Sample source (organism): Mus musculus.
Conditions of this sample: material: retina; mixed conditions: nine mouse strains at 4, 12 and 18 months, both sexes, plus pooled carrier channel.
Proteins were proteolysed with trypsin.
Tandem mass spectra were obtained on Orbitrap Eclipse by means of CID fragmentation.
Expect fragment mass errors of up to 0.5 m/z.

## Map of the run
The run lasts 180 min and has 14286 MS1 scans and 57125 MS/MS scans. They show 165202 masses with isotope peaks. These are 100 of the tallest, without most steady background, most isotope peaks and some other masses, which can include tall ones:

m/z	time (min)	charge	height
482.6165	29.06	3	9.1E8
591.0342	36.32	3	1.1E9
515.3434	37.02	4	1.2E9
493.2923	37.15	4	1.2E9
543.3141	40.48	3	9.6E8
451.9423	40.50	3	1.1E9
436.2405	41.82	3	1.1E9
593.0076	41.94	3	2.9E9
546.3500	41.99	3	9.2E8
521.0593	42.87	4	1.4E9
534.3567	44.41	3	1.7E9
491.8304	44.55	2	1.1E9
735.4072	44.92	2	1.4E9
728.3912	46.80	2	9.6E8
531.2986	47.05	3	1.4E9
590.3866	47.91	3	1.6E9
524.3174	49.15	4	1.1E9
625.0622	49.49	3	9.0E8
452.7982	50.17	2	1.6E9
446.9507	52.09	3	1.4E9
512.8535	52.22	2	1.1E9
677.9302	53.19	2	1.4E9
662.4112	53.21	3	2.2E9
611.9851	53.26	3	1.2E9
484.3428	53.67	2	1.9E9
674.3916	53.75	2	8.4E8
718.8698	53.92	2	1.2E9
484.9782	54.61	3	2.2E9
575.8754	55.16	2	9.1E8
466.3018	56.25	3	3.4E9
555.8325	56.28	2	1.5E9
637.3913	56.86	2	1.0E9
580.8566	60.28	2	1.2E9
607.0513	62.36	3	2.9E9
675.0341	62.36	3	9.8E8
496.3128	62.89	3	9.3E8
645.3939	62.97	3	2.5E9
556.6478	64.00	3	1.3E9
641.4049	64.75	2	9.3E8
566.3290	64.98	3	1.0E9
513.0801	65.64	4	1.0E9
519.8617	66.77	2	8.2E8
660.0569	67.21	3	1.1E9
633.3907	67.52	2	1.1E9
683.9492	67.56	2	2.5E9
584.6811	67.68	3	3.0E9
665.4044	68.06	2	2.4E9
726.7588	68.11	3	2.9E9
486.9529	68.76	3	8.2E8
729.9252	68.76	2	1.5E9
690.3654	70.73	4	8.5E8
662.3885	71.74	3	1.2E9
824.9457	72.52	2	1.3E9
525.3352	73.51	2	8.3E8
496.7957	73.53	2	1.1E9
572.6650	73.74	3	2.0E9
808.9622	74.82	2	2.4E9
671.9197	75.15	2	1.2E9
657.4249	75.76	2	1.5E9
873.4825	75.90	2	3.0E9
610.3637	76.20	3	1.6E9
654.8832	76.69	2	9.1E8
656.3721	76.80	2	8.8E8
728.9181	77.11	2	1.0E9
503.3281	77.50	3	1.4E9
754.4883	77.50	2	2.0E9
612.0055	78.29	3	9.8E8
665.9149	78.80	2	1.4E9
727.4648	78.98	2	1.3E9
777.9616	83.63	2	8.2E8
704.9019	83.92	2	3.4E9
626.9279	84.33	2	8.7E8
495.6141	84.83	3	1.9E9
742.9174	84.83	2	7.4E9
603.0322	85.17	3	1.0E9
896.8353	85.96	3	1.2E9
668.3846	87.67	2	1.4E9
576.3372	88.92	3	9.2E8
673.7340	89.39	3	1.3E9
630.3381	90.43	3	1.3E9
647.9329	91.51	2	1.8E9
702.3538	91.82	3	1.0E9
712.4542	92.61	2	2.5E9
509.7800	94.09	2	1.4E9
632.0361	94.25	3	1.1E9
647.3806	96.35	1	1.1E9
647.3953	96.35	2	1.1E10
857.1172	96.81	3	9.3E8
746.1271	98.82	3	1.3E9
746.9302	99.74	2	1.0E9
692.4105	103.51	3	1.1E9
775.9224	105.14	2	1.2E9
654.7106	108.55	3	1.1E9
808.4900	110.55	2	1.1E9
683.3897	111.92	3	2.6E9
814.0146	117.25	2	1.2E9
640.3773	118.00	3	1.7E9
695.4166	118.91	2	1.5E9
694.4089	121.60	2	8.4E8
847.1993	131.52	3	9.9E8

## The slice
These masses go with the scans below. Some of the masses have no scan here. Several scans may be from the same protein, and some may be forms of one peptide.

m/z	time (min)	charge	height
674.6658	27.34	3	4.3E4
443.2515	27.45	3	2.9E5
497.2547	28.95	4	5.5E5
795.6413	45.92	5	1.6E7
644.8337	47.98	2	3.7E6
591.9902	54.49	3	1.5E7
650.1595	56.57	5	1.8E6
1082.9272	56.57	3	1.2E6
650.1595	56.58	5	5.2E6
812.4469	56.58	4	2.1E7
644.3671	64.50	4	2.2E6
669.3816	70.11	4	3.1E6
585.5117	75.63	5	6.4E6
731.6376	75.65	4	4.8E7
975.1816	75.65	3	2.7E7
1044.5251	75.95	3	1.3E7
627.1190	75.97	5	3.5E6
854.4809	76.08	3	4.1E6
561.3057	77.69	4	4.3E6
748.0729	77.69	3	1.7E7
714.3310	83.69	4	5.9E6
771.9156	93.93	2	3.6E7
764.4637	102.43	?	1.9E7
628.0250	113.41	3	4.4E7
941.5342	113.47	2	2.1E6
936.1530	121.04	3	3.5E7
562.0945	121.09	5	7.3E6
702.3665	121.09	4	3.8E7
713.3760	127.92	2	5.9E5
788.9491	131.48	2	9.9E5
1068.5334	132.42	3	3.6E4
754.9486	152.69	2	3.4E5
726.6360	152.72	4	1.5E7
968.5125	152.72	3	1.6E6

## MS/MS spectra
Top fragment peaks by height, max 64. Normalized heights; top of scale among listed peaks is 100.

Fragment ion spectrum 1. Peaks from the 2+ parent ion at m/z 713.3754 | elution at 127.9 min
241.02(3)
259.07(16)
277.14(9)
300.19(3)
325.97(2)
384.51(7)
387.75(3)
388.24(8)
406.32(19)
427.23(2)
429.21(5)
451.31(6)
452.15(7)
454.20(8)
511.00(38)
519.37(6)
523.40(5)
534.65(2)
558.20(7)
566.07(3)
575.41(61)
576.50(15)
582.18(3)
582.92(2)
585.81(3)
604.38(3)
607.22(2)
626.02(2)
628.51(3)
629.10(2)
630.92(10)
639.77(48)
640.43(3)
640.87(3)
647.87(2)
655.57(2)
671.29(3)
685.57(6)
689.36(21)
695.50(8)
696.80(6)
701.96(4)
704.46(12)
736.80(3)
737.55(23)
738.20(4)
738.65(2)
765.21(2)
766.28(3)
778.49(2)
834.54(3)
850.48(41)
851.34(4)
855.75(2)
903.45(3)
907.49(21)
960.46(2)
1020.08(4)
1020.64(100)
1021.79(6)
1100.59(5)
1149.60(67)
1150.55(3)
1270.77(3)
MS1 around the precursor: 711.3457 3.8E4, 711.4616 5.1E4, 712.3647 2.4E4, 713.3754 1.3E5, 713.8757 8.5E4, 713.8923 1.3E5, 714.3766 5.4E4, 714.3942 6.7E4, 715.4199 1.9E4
Peaks accounted for: {"277.14": "y2", "406.32": "y3", "519.37": "y4", "689.36": "y6", "903.45": "y8", "523.40": "b2", "737.55": "b4", "850.48": "b5", "907.49": "b6", "1020.64": "b7", "1149.60": "b8", "259.07": "y2-H2O", "388.24": "y3-H2O", "558.20": "y5-H2O", "671.29": "y6-H2O", "704.46": "precursor-H2O 2+", "851.34": "b5 isotope", "1021.79": "b7 isotope", "1150.55": "b8 isotope"}
Peptide call: (+304.21)-FADVLGLEEE
Match probability: 99%
From: Ubiquitin carboxyl-terminal hydrolase isozyme L1 (Uchl1, Q9R0P9)

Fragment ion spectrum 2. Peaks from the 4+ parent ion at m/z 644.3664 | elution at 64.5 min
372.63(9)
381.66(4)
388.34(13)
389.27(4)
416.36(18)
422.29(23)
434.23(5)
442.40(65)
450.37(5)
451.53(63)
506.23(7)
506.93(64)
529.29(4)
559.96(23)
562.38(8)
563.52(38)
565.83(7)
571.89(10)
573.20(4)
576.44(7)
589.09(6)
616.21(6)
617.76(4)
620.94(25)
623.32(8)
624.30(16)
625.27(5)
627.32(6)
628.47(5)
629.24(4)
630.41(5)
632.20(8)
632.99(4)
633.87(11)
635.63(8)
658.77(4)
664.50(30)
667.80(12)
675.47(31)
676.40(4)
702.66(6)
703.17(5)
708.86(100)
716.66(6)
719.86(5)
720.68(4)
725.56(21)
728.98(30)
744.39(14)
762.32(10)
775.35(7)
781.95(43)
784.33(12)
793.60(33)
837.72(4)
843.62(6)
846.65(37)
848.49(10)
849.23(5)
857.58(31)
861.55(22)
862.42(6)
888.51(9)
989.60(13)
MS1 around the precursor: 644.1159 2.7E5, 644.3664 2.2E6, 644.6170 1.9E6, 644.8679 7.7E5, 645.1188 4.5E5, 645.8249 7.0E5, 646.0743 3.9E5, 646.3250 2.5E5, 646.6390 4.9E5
Peaks accounted for: {"451.53": "y1", "442.40": "y2 2+", "506.93": "y3 2+", "563.52": "y4 2+", "620.94": "y5 2+", "664.50": "y6 2+", "728.98": "y7 2+", "793.60": "y8 2+", "857.58": "y9 2+", "434.23": "b1", "576.44": "b3", "675.47": "b4", "762.32": "b5", "861.55": "b6", "989.60": "b7", "559.96": "b8 2+", "624.30": "b9 2+", "667.80": "b10 2+", "725.56": "b11 2+", "781.95": "b12 2+", "846.65": "b13 2+", "848.49": "y9-H2O 2+", "744.39": "b5-H2O", "843.62": "b6-H2O", "676.40": "b4 isotope", "862.42": "b6 isotope"}
Peptide call: (+304.21)-EAAVSVQEESDLEK(+304.21)K(+304.21)
Match probability: 99%
From: Cytoplasmic dynein 1 intermediate chain 2 (Dync1i2, O88487)

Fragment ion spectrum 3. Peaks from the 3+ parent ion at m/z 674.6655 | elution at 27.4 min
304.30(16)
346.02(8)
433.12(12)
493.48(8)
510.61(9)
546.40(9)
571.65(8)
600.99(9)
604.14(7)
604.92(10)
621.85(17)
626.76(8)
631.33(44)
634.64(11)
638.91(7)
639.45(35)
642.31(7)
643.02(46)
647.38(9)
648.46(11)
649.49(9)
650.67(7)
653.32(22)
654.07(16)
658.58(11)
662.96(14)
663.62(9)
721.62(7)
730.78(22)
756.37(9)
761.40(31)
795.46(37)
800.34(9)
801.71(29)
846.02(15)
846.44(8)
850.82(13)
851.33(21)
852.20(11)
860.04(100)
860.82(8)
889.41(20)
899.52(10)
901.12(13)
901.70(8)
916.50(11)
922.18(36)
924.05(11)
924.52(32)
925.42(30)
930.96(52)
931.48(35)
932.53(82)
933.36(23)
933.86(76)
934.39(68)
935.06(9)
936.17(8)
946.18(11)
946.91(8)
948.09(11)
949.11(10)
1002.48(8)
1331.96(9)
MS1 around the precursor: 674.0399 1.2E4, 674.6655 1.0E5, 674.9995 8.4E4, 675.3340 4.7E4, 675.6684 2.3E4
Peaks accounted for: {"304.30": "y2", "433.12": "y3", "761.40": "y6", "889.41": "y7", "631.33": "b8 2+", "730.78": "b10 2+", "795.46": "b11 2+", "860.04": "b12 2+", "924.52": "b13 2+", "1002.48": "y8 or b6-H2O"}
Peptide call: (+304.21)-DRDSQNLQAQEEER
Match probability: 99%
From: Smad nuclear-interacting protein 1 (Snip1, Q8BIZ6)

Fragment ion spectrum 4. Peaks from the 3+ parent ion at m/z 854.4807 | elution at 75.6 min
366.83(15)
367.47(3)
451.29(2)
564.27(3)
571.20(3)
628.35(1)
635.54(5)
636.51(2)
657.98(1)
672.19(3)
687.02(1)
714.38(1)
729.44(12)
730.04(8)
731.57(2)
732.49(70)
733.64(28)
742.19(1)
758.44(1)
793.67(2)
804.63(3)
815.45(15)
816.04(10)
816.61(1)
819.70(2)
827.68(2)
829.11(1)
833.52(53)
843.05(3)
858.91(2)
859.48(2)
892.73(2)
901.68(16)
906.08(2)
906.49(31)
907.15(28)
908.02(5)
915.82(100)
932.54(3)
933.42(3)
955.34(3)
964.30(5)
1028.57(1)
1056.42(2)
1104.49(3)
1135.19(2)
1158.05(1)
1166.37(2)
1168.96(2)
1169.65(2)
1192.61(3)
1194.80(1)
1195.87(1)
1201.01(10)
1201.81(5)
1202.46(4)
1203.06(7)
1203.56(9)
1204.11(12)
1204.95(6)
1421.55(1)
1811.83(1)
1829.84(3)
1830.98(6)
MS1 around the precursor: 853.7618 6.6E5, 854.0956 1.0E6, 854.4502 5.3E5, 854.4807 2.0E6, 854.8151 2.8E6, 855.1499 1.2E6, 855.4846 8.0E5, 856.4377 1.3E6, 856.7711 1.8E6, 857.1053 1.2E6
Peaks accounted for: {"451.29": "y1", "635.54": "y3", "732.49": "y4", "366.83": "y4 2+", "932.54": "y6", "1104.49": "y8", "672.19": "b6 2+", "729.44": "b7 2+", "815.45": "b9 2+", "1829.84": "b11", "915.82": "b11 2+", "964.30": "b12 2+", "827.68": "y5-H2O", "906.49": "b11-H2O 2+", "636.51": "y3 isotope", "733.64": "y4 isotope", "933.42": "y6 isotope"}
Peptide call: (+304.21)-FK(+304.21)LESEDGDSIPPSK(+304.21)
Match probability: 99%
From: Phosducin (Pdc, Q9QW08)

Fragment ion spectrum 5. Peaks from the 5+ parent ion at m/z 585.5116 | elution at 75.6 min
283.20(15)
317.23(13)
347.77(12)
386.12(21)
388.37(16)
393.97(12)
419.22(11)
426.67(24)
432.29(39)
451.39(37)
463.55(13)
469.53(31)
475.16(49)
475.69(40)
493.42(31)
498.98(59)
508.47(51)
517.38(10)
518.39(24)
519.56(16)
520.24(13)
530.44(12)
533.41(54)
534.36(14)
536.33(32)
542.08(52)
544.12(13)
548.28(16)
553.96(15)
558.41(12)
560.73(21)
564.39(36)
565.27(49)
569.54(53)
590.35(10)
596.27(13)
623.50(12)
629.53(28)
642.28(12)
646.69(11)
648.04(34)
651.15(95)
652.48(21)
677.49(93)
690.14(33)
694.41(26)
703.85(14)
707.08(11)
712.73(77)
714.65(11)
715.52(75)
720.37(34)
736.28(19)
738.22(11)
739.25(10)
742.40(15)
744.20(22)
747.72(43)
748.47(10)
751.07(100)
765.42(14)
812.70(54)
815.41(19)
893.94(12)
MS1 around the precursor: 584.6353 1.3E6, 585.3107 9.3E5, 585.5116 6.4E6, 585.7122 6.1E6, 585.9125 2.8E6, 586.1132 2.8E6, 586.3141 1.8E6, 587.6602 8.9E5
Peaks accounted for: {"451.39": "y1", "565.27": "y2", "694.41": "y3", "765.42": "y4", "569.54": "y7 2+", "651.15": "y8 2+", "715.52": "y9 2+", "751.07": "y10 2+", "815.41": "y11 2+", "419.22": "b1", "518.39": "b2", "533.41": "b4 2+", "590.35": "b5 2+", "648.04": "b6 2+", "712.73": "b7 2+", "747.72": "b8 2+", "812.70": "b9 2+", "893.94": "b10 2+"}
Peptide call: (+304.21)-NVDK(+304.21)NDEAEYVC(+57.02)IAENK(+304.21)
Match probability: 99%
From: Neural cell adhesion molecule 1 (Ncam1, P13595)

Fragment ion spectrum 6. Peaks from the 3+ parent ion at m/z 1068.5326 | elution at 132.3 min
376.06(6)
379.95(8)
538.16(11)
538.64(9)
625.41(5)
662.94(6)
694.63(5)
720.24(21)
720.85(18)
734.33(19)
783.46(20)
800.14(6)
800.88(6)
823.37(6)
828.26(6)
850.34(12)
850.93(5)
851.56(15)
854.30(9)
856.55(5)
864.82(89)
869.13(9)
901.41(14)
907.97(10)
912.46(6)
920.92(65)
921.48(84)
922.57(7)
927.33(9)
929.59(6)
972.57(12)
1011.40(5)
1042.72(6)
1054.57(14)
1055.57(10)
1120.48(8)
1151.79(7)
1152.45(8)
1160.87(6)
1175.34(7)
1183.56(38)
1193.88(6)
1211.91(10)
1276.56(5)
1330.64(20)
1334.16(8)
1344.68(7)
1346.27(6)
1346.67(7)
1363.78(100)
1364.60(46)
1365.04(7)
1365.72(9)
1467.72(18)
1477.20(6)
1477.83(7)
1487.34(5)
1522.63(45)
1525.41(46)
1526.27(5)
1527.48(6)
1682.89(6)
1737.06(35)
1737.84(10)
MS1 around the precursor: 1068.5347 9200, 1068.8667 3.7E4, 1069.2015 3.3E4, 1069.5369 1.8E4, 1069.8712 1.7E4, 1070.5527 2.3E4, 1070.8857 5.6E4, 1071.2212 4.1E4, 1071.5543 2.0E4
Peaks accounted for: {"901.41": "y5", "972.57": "y6", "1363.78": "y9", "1737.06": "y12", "869.13": "y12 2+", "783.46": "b4", "1054.57": "b7", "1183.56": "b8", "1330.64": "b9", "1467.72": "b10", "734.33": "b10 2+", "864.82": "b12 2+", "920.92": "b13 2+", "1346.67": "y9-NH3", "1055.57": "b7 isotope", "1364.60": "y9 isotope"}
Peptide call: (+304.21)-AYEDAAEEFHPYIPFFATFDSK(+304.21)
Match probability: 99%
From: Calsequestrin-1 (Casq1, O09165)

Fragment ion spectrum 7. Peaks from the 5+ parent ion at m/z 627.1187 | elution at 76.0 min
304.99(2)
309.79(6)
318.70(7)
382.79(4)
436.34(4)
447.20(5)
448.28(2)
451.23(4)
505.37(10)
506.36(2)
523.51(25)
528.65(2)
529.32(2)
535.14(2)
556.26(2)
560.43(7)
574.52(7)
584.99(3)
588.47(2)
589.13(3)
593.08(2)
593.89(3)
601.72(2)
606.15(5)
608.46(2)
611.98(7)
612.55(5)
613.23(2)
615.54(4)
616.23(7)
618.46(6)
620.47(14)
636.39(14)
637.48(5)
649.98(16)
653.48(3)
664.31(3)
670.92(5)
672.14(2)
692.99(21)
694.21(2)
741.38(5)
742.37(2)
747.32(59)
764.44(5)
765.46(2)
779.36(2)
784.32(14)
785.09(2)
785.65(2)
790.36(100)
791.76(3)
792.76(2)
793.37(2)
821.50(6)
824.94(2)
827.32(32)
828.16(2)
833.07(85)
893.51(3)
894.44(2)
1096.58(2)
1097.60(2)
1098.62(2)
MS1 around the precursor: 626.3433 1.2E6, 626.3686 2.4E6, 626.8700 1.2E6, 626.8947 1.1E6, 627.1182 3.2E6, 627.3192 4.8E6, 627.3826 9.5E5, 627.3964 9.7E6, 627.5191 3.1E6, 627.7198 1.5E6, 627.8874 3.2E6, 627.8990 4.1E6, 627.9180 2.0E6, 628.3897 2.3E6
Peaks accounted for: {"664.31": "y5", "779.36": "y6", "692.99": "y14 3+", "747.32": "y15 3+", "790.36": "y16 3+", "833.07": "y17 3+", "436.34": "b1", "523.51": "b2", "636.39": "b3", "764.44": "b4", "893.51": "b5", "505.37": "b2-H2O", "618.46": "b3-H2O", "649.98": "y13 3+ or b8 2+", "784.32": "y16-H2O 3+ or y10-NH3 2+", "506.36": "b2-H2O isotope", "637.48": "b3 isotope", "765.46": "b4 isotope", "894.44": "b5 isotope"}
Peptide call: (+304.21)-MSIQEYELIHQDK(+304.21)EDESC(+57.02)LR
Match probability: 99%
From: Phosducin (Pdc, Q9QW08)

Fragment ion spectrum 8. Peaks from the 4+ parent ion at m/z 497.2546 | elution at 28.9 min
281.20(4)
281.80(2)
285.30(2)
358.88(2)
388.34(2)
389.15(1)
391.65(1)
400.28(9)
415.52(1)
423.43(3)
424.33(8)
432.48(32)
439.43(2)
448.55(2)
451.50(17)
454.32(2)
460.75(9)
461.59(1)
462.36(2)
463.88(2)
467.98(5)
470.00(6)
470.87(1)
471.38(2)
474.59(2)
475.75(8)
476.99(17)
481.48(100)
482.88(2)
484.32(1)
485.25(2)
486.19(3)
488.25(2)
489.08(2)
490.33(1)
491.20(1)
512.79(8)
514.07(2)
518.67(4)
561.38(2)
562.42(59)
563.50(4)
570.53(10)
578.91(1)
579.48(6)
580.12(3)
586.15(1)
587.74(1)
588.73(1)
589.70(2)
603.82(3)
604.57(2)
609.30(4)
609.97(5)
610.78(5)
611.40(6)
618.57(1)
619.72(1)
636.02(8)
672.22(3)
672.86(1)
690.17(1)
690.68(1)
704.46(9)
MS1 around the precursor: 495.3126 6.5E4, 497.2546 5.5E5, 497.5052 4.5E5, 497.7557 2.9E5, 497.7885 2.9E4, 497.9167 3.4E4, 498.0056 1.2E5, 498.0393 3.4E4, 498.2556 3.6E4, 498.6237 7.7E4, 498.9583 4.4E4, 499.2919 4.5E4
Peaks accounted for: {"451.50": "y1", "579.48": "y2", "481.48": "y5 2+", "570.53": "b6 2+", "636.02": "b7 2+", "704.46": "b8 2+", "512.79": "b5 2+ or b9 3+"}
Peptide call: (+304.21)-RQC(+57.02)M(+15.99)QDMHQK(+304.21)
Match probability: 95%
From: Phosducin (Pdc, Q9QW08)

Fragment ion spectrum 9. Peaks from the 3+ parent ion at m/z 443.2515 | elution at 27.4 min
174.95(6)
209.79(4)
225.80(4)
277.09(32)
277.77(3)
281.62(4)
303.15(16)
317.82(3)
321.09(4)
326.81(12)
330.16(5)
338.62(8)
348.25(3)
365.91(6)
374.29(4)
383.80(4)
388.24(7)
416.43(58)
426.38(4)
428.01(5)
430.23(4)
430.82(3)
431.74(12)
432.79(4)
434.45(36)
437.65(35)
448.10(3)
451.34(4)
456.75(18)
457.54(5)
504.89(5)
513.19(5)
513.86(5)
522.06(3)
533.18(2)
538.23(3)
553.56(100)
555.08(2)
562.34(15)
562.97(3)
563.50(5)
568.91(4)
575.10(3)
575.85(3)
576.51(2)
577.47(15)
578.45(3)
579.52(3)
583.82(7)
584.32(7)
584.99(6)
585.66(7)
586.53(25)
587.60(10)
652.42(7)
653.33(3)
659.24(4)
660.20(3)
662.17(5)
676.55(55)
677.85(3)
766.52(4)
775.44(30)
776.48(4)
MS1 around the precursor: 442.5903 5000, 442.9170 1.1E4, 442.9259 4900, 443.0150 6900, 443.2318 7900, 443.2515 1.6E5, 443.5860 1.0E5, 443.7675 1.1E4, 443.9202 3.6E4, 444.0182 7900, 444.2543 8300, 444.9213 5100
Peaks accounted for: {"303.15": "y2", "416.43": "y3", "553.56": "y4", "277.09": "y4 2+", "652.42": "y5", "326.81": "y5 2+", "766.52": "y6", "434.45": "b1", "562.34": "b2", "676.55": "b3", "775.44": "b4", "456.75": "b5 2+", "577.47": "b7 2+", "437.65": "precursor-H2O 3+", "653.33": "y5 isotope", "776.48": "b4 isotope"}
Peptide call: (+304.21)-EQNVHIQR
Match probability: 99%
From: Liprin-alpha-2 (Ppfia2, Q8BSS9)

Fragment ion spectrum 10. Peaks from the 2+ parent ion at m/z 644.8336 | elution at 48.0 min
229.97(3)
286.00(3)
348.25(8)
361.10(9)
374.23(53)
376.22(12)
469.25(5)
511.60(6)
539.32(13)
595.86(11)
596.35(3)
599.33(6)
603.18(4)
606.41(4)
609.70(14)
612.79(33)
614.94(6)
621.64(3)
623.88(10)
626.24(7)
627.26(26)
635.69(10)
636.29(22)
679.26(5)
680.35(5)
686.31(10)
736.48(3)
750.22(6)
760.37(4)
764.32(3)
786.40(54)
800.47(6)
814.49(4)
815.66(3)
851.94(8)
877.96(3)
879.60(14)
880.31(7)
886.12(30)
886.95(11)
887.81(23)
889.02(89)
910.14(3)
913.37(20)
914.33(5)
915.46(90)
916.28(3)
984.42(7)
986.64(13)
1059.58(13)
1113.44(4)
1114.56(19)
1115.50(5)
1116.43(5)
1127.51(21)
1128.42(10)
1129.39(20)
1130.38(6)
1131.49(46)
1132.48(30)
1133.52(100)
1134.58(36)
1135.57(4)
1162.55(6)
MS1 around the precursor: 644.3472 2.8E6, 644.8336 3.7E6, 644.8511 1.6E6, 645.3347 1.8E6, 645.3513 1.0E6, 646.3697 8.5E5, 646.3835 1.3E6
Peaks accounted for: {"374.23": "y3", "913.37": "y7", "376.22": "b1", "539.32": "b2", "686.31": "b3", "800.47": "b4", "915.46": "b5", "986.64": "b6", "1114.56": "b7", "348.25": "a1", "635.69": "precursor-H2O 2+", "914.33": "y7 isotope", "916.28": "b5 isotope", "1115.50": "b7 isotope"}
Peptide call: (+304.21)-AYFNDAQR
Match probability: 99%
From: Endoplasmic reticulum chaperone BiP (Hspa5, P20029)

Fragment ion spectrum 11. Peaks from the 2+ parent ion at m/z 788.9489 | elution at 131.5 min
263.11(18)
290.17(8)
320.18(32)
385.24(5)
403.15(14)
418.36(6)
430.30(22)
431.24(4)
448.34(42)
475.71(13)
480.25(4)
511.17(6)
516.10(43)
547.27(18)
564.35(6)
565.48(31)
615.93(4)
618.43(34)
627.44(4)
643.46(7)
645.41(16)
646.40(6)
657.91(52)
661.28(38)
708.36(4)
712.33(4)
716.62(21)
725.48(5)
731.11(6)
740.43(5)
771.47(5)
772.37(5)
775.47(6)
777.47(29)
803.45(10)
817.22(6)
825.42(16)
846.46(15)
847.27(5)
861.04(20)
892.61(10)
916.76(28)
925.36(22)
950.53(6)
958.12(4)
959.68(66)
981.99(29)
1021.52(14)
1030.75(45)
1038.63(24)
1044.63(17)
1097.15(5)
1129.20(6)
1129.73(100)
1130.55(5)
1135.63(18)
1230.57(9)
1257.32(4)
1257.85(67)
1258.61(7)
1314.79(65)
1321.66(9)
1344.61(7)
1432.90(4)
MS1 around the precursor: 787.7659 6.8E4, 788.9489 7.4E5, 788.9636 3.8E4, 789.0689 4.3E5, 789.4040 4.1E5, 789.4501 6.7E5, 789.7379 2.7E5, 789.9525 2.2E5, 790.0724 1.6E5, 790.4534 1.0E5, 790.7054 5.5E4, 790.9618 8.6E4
Peaks accounted for: {"263.11": "y2", "320.18": "y3", "448.34": "y4", "547.27": "y5", "618.43": "y6", "1044.63": "y10", "775.47": "b4", "846.46": "b5", "959.68": "b6", "1030.75": "b7", "1129.73": "b8", "1257.85": "b9", "1314.79": "b10", "430.30": "y4-H2O", "847.27": "b5 isotope", "1130.55": "b8 isotope"}
Peptide call: (+304.21)-VEIEAIAVQGPF
Match probability: 99%
From: 2-iminobutanoate/2-iminopropanoate deaminase (Rida, P52760)

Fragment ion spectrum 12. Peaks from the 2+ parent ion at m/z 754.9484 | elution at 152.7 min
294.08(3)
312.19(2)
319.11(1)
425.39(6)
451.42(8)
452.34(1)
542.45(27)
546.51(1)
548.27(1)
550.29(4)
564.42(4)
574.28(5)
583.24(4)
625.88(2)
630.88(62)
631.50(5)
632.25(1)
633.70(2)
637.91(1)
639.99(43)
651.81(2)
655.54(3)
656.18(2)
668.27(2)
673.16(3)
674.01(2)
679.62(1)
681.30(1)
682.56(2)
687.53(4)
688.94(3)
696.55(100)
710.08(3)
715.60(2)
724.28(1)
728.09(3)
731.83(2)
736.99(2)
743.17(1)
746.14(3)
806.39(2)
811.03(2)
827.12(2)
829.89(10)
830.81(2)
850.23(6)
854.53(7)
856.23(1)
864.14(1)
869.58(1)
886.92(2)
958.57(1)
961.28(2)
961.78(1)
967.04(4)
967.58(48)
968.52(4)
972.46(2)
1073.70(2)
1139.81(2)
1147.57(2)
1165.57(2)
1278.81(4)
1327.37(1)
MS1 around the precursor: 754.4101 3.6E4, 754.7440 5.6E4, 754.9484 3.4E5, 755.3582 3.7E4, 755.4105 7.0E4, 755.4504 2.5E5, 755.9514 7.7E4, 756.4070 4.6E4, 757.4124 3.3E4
Peaks accounted for: {"542.45": "y5", "655.54": "y6", "854.53": "b5", "967.58": "b6", "1278.81": "b9", "746.14": "precursor-H2O 2+", "968.52": "b6 isotope"}
Peptide call: (+304.21)-FSTDVLPTLLV
Match probability: 99%
From: Phosducin (Pdc, Q9QW08)

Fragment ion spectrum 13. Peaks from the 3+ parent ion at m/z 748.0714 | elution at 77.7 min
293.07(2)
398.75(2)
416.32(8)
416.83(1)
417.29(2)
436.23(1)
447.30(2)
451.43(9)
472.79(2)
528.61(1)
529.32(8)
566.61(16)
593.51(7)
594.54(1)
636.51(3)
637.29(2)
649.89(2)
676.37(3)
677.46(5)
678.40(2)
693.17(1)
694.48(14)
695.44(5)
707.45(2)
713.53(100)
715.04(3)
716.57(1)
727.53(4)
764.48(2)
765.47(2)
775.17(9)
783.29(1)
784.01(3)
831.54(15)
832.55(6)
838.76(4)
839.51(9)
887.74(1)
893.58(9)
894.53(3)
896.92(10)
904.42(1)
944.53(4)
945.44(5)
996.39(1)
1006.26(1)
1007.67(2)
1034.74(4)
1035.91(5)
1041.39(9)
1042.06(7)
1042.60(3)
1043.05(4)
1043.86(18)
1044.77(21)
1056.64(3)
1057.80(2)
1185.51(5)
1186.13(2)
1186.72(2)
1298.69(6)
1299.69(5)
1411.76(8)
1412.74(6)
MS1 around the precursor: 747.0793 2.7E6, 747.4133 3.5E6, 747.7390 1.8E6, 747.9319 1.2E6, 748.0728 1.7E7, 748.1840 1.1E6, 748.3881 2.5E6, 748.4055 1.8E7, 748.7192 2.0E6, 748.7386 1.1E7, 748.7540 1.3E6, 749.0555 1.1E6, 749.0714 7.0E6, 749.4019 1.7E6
Against scan 7, this peptide measures about 889.36 Da lighter. Recurring here: that scan's b3, b4 and b5.
Peaks accounted for: {"451.43": "y1", "694.48": "y3", "831.54": "y4", "416.32": "y4 2+", "944.53": "y5", "636.51": "b3", "764.48": "b4", "893.58": "b5", "1056.64": "b6", "1185.51": "b7", "593.51": "b7 2+", "1298.69": "b8", "1411.76": "b9", "775.17": "b10 2+", "896.92": "b12 2+", "676.37": "y3-H2O", "677.46": "y3-NH3", "678.40": "y3-NH3 isotope", "695.44": "y3 isotope", "832.55": "y4 isotope", "894.53": "b5 isotope", "1299.69": "b8 isotope", "1412.74": "b9 isotope"}
Peptide call: (+304.21)-MSIQEYELIHQDK(+304.21)
Match probability: 99%
From: Phosducin (Pdc, Q9QW08)

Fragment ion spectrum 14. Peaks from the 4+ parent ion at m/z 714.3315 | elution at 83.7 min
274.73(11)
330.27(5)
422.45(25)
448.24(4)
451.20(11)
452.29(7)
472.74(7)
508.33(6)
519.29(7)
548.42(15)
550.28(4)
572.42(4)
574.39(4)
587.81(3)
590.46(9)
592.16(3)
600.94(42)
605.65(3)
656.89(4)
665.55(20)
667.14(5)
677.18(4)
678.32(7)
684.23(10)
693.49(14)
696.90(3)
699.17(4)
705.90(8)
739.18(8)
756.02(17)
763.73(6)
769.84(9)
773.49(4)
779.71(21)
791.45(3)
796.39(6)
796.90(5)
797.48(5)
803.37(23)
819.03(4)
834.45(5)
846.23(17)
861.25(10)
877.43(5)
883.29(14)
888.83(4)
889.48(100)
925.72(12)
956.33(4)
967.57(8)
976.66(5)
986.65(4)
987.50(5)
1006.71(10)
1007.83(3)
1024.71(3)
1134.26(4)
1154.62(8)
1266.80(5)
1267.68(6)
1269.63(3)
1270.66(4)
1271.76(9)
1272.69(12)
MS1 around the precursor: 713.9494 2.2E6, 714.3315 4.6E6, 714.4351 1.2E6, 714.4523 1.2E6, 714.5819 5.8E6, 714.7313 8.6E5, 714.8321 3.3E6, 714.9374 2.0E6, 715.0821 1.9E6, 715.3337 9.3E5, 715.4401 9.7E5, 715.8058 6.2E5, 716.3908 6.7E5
Peaks accounted for: {"451.20": "y1", "548.42": "y2", "274.73": "y2 2+", "422.45": "y5 2+", "508.33": "y7 2+", "600.94": "y9 2+", "665.55": "y10 2+", "739.18": "y11 2+", "796.39": "y12 2+", "861.25": "y13 2+", "925.72": "y14 2+", "684.23": "y16 3+", "756.02": "y18 3+", "779.71": "y19 3+", "803.37": "y20 3+", "846.23": "y21 3+", "889.48": "y22 3+", "448.24": "b3", "519.29": "b4", "590.46": "b5", "677.18": "b6", "1006.71": "b18 2+", "987.50": "b9-H2O"}
Peptide call: (+42.01)-M(+15.99)EEAASQSLEEDFEGQATHTGPK(+304.21)
Match probability: 99%
From: Phosducin (Pdc, Q9QW08)

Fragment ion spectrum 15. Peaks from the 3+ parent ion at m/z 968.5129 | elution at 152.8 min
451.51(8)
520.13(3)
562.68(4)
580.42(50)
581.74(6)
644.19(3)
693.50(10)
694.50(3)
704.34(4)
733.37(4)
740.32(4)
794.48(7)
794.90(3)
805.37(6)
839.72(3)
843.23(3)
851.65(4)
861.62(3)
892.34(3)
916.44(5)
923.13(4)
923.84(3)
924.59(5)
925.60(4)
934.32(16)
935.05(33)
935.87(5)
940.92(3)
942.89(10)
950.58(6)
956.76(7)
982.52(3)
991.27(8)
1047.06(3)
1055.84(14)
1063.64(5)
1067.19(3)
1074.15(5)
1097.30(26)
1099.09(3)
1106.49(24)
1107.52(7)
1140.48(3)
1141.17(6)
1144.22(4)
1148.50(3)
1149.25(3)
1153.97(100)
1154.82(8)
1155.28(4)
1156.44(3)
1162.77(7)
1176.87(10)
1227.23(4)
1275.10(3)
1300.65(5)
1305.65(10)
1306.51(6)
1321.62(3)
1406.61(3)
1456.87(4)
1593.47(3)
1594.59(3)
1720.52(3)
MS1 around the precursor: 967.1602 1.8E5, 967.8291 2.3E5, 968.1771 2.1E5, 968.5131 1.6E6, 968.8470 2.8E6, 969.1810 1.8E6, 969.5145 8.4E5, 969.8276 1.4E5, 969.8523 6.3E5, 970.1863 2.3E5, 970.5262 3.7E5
Peaks accounted for: {"451.51": "y1", "580.42": "y2", "693.50": "y3", "794.48": "y4", "1067.19": "y15 2+", "1063.64": "b6", "1176.87": "b7", "1305.65": "b8", "991.27": "b14 2+", "1055.84": "b15 2+", "1106.49": "b16 2+", "1162.77": "b17 2+", "1227.23": "b18 2+", "916.44": "b5-H2O", "1097.30": "b16-H2O 2+", "1153.97": "b17-H2O 2+", "934.32": "b13 2+ or b5", "694.50": "y3 isotope", "1306.51": "b8 isotope"}
Peptide call: (+304.21)-YGFVYELETGEQFLETIEK(+304.21)
Match probability: 99%
From: Phosducin (Pdc, Q9QW08)

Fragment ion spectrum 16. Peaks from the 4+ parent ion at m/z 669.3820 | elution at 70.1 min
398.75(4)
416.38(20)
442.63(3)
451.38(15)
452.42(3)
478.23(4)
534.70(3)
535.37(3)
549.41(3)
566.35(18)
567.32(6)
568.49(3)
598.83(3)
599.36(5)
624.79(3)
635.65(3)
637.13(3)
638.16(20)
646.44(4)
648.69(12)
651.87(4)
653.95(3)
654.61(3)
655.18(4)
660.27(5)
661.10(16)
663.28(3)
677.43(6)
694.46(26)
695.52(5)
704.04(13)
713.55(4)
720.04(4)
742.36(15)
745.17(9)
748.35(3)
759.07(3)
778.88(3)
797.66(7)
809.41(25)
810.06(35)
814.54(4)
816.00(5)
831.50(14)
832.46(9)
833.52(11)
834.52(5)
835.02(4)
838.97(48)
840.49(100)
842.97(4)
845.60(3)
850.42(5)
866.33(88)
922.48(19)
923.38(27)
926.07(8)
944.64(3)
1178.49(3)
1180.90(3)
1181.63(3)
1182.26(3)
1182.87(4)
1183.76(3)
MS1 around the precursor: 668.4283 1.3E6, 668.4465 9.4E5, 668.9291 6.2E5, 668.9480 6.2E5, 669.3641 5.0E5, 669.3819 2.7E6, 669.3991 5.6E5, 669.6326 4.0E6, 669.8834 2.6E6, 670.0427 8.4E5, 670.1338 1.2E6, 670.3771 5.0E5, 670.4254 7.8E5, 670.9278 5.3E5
Relative to scan 13, this peptide measures about 432.31 Da heavier. The peaks in common include that scan's y1, y3, y4, y4 2+ and y5. Shifted by that mass, divided by the ion's charge: scan 13's b7 2+ to 809.41 (b8 2+ here).
Peaks accounted for: {"451.38": "y1", "566.35": "y2", "694.46": "y3", "831.50": "y4", "416.38": "y4 2+", "944.64": "y5", "745.17": "b7 2+", "809.41": "b8 2+", "866.33": "b9 2+", "922.48": "b10 2+", "661.10": "b11 3+", "704.04": "b12 3+", "742.36": "b13 3+", "549.41": "y2-NH3", "677.43": "y3-NH3", "840.49": "a2", "452.42": "y1 isotope", "567.32": "y2 isotope", "695.52": "y3 isotope", "832.46": "y4 isotope"}
Peptide call: (+304.21)-K(+304.21)MSIQEYELIHQDK(+304.21)
Match probability: 99%
From: Phosducin (Pdc, Q9QW08)

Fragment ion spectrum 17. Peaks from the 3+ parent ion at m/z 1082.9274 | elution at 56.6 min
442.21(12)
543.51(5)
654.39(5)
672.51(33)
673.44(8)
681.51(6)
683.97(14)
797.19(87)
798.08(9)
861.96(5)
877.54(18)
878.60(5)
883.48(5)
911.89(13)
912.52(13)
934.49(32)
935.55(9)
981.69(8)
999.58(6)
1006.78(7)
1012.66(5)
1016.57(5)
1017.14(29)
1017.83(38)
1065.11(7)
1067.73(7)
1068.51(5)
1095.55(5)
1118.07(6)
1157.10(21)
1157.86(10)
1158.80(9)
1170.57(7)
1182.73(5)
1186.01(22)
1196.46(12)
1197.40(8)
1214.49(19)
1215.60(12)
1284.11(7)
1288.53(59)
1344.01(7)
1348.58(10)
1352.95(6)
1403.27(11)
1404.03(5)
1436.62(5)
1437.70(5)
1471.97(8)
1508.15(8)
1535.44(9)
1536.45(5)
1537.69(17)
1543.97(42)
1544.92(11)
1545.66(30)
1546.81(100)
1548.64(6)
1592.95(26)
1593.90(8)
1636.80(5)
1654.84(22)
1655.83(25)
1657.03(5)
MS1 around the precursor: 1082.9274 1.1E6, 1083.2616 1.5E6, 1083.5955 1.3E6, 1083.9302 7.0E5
Peaks accounted for: {"681.51": "y3", "877.54": "y5", "934.49": "y6", "683.97": "y7 2+", "1592.95": "y9", "797.19": "y9 2+", "911.89": "y11 2+", "1017.14": "y13 2+", "1067.73": "y14 2+", "1118.07": "y15 2+", "1182.73": "y16 2+", "1288.53": "y18 2+", "1352.95": "y19 2+", "1403.27": "y20 2+", "543.51": "b2", "672.51": "b3", "883.48": "b5", "1012.66": "b6", "1214.49": "b8", "1654.84": "b12", "1157.10": "b15 2+", "1186.01": "b16 2+", "1348.58": "b19 2+", "654.39": "b3-H2O", "1095.55": "b7-H2O", "1196.46": "b8-H2O", "1636.80": "b12-H2O", "442.21": "b1 or b5 2+", "673.44": "b3 isotope", "878.60": "y5 isotope", "935.55": "y6 isotope", "1197.40": "b8-H2O isotope", "1215.60": "b8 isotope", "1593.90": "y9 isotope", "1655.83": "b12 isotope"}
Peptide call: (+304.21)-HTEPNETTPLTEPEK(+304.21)GPVETK(+304.21)
Match probability: 99%
From: a variant or close relative of Neural cell adhesion molecule 1 (Ncam1, P13595)

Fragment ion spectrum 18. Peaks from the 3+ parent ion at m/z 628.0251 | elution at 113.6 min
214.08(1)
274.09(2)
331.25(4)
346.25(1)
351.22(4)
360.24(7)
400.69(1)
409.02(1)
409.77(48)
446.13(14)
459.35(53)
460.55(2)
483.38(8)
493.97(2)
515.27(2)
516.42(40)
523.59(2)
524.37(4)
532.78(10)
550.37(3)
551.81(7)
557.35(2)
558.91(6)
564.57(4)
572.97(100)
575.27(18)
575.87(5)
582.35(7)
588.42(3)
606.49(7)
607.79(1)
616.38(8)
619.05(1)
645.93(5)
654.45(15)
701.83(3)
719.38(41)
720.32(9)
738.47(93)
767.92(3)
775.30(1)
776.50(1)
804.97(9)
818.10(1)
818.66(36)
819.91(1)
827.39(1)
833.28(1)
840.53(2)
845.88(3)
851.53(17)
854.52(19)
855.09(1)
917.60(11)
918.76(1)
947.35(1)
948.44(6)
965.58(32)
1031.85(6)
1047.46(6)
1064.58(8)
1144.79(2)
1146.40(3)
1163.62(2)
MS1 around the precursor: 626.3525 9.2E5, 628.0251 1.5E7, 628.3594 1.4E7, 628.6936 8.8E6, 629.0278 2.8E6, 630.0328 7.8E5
Peaks accounted for: {"331.25": "y3", "446.13": "y4", "575.27": "y5", "738.47": "y6", "851.53": "y7", "965.58": "y8", "483.38": "y8 2+", "1064.58": "y9", "532.78": "y9 2+", "582.35": "y10 2+", "606.49": "b3", "818.66": "b5", "409.77": "b5 2+", "917.60": "b6", "459.35": "b6 2+", "1031.85": "b7", "516.42": "b7 2+", "1144.79": "b8", "572.97": "b8 2+", "654.45": "b9 2+", "804.97": "b12 2+", "854.52": "b13 2+", "948.44": "y8-NH3", "588.42": "b3-H2O", "719.38": "b4 or b10 2+", "918.76": "b6 isotope"}
Peptide call: (+304.21)-VTTIVVNIYEDGVR
Match probability: 99%
From: Phosducin (Pdc, Q9QW08)

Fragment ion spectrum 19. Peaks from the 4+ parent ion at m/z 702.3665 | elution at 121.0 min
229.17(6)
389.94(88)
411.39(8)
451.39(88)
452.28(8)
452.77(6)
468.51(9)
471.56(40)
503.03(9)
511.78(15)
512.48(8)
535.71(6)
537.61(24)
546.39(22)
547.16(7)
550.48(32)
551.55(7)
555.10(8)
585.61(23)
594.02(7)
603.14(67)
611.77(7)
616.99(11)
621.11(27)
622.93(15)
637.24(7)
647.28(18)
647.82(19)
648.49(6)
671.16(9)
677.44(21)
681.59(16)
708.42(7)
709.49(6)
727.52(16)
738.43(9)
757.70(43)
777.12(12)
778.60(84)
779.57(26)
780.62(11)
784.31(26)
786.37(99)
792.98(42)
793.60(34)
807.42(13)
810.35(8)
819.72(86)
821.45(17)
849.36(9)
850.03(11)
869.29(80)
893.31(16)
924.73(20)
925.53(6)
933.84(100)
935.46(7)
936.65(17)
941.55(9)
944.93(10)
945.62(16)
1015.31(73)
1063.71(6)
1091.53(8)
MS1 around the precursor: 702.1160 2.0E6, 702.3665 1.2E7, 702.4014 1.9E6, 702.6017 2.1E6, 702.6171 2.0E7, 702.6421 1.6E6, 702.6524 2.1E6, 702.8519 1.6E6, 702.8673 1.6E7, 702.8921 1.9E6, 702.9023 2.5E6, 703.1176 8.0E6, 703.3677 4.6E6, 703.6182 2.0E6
Peaks accounted for: {"451.39": "y1", "550.48": "y2", "681.59": "y3", "778.60": "y4", "389.94": "y4 2+", "941.55": "y5", "471.56": "y5 2+", "585.61": "y7 2+", "621.11": "y8 2+", "677.44": "y9 2+", "757.70": "y10 2+", "792.98": "y11 2+", "849.36": "y12 2+", "893.31": "y13 2+", "936.65": "y14 2+", "637.24": "b3", "708.42": "b4", "821.45": "b5", "935.46": "b6", "468.51": "b6 2+", "647.82": "b10 2+", "727.52": "b11 2+", "819.72": "b13 2+", "869.29": "b14 2+", "933.84": "b15 2+", "1015.31": "b16 2+", "1063.71": "b17 2+", "1091.53": "b8-H2O", "784.31": "b12 2+ or y11-H2O 2+", "924.73": "b15-H2O 2+ or y5-NH3", "452.28": "y1 isotope", "551.55": "y2 isotope", "779.57": "y4 isotope"}
Peptide call: (+304.21)-GC(+57.02)DALNSSLAC(+57.02)LAVEYPMVK(+304.21)
Match probability: 99%
From: Phosducin (Pdc, Q9QW08)

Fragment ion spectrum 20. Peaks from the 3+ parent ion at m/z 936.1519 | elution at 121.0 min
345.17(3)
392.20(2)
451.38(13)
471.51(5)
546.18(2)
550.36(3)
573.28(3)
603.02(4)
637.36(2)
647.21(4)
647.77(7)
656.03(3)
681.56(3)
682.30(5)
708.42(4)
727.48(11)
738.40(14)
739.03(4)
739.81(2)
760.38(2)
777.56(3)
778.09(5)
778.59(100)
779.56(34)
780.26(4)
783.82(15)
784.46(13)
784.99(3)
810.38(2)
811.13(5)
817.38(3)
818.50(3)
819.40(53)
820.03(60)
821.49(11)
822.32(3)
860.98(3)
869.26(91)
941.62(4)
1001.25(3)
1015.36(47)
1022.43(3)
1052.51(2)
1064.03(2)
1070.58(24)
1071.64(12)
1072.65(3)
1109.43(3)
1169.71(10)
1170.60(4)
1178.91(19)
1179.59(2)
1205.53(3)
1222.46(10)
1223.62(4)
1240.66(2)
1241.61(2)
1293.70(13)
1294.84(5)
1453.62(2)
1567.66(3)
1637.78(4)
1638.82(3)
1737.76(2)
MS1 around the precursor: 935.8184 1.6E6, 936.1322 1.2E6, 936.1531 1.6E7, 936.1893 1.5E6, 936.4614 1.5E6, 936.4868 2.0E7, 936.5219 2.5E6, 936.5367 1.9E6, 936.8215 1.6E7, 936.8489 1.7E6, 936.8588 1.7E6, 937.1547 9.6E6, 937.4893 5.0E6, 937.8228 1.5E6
Same neutral mass as scan 19, at another charge and at about the same time. Recurring here: that scan's b14 2+, b16 2+, y1, y2, y3, y4, y5 and y5 2+.
Peaks accounted for: {"451.38": "y1", "550.36": "y2", "681.56": "y3", "778.59": "y4", "941.62": "y5", "471.51": "y5 2+", "1070.58": "y6", "1169.71": "y7", "1240.66": "y8", "637.36": "b3", "708.42": "b4", "821.49": "b5", "1022.43": "b7", "1109.43": "b8", "1222.46": "b9", "1293.70": "b10", "1453.62": "b11", "727.48": "b11 2+", "783.82": "b12 2+", "1637.78": "b13", "819.40": "b13 2+", "869.26": "b14 2+", "1015.36": "b16 2+", "1178.91": "b19 2+", "1205.53": "b9-NH3", "779.56": "y4 isotope", "822.32": "b5 isotope", "1071.64": "y6 isotope", "1170.60": "y7 isotope", "1223.62": "b9 isotope", "1294.84": "b10 isotope", "1638.82": "b13 isotope"}
Peptide call: (+304.21)-GC(+57.02)DALNSSLAC(+57.02)LAVEYPMVK(+304.21)
Match probability: 99%
From: Phosducin (Pdc, Q9QW08)

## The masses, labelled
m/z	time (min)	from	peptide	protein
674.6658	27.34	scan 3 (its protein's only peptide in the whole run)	(+304.21)-DRDSQNLQAQEEER	Snip1 (rests on one peptide)
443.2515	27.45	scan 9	(+304.21)-EQNVHIQR	Ppfia2
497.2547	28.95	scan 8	(+304.21)-RQC(+57.02)M(+15.99)QDMHQK(+304.21)	Pdc
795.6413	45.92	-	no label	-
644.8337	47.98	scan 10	(+304.21)-AYFNDAQR	Hspa5
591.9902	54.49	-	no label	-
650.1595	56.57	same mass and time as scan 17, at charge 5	(+304.21)-HTEPNETTPLTEPEK(+304.21)GPVETK(+304.21)	a variant or close relative of Ncam1
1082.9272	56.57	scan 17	(+304.21)-HTEPNETTPLTEPEK(+304.21)GPVETK(+304.21)	a variant or close relative of Ncam1
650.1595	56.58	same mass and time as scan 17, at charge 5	(+304.21)-HTEPNETTPLTEPEK(+304.21)GPVETK(+304.21)	a variant or close relative of Ncam1
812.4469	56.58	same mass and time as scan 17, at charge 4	(+304.21)-HTEPNETTPLTEPEK(+304.21)GPVETK(+304.21)	a variant or close relative of Ncam1
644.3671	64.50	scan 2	(+304.21)-EAAVSVQEESDLEK(+304.21)K(+304.21)	Dync1i2
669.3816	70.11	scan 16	(+304.21)-K(+304.21)MSIQEYELIHQDK(+304.21)	Pdc
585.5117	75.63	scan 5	(+304.21)-NVDK(+304.21)NDEAEYVC(+57.02)IAENK(+304.21)	Ncam1
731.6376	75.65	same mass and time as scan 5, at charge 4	(+304.21)-NVDK(+304.21)NDEAEYVC(+57.02)IAENK(+304.21)	Ncam1
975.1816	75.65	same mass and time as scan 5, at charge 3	(+304.21)-NVDK(+304.21)NDEAEYVC(+57.02)IAENK(+304.21)	Ncam1
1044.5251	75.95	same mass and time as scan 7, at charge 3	(+304.21)-MSIQEYELIHQDK(+304.21)EDESC(+57.02)LR	Pdc
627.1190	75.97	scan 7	(+304.21)-MSIQEYELIHQDK(+304.21)EDESC(+57.02)LR	Pdc
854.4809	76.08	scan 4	(+304.21)-FK(+304.21)LESEDGDSIPPSK(+304.21)	Pdc
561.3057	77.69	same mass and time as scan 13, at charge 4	(+304.21)-MSIQEYELIHQDK(+304.21)	Pdc
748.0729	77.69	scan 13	(+304.21)-MSIQEYELIHQDK(+304.21)	Pdc
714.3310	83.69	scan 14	(+42.01)-M(+15.99)EEAASQSLEEDFEGQATHTGPK(+304.21)	Pdc
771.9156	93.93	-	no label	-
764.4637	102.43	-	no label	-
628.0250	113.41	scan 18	(+304.21)-VTTIVVNIYEDGVR	Pdc
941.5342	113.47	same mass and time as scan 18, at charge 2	(+304.21)-VTTIVVNIYEDGVR	Pdc
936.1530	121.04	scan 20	(+304.21)-GC(+57.02)DALNSSLAC(+57.02)LAVEYPMVK(+304.21)	Pdc
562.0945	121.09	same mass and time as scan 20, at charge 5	(+304.21)-GC(+57.02)DALNSSLAC(+57.02)LAVEYPMVK(+304.21)	Pdc
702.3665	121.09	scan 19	(+304.21)-GC(+57.02)DALNSSLAC(+57.02)LAVEYPMVK(+304.21)	Pdc
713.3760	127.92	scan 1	(+304.21)-FADVLGLEEE	Uchl1
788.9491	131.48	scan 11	(+304.21)-VEIEAIAVQGPF	Rida
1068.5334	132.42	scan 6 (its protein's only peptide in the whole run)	(+304.21)-AYEDAAEEFHPYIPFFATFDSK(+304.21)	Casq1 (rests on one peptide)
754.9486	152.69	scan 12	(+304.21)-FSTDVLPTLLV	Pdc
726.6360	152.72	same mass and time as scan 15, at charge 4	(+304.21)-YGFVYELETGEQFLETIEK(+304.21)	Pdc
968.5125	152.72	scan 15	(+304.21)-YGFVYELETGEQFLETIEK(+304.21)	Pdc

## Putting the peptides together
- Scans 4, 7, 8, 12, 13, 14, 15, 16, 18, 19 and 20: 10 peptides of Phosducin (Pdc, Q9QW08). These scans cover residues 1-23, 32-46, 69-89, 93-102, 109-127, 131-164 and 179-189 of its 244 residues.
- Scans 5 and 17: 2 peptides of Neural cell adhesion molecule 1 (Ncam1, P13595) or of its close relatives.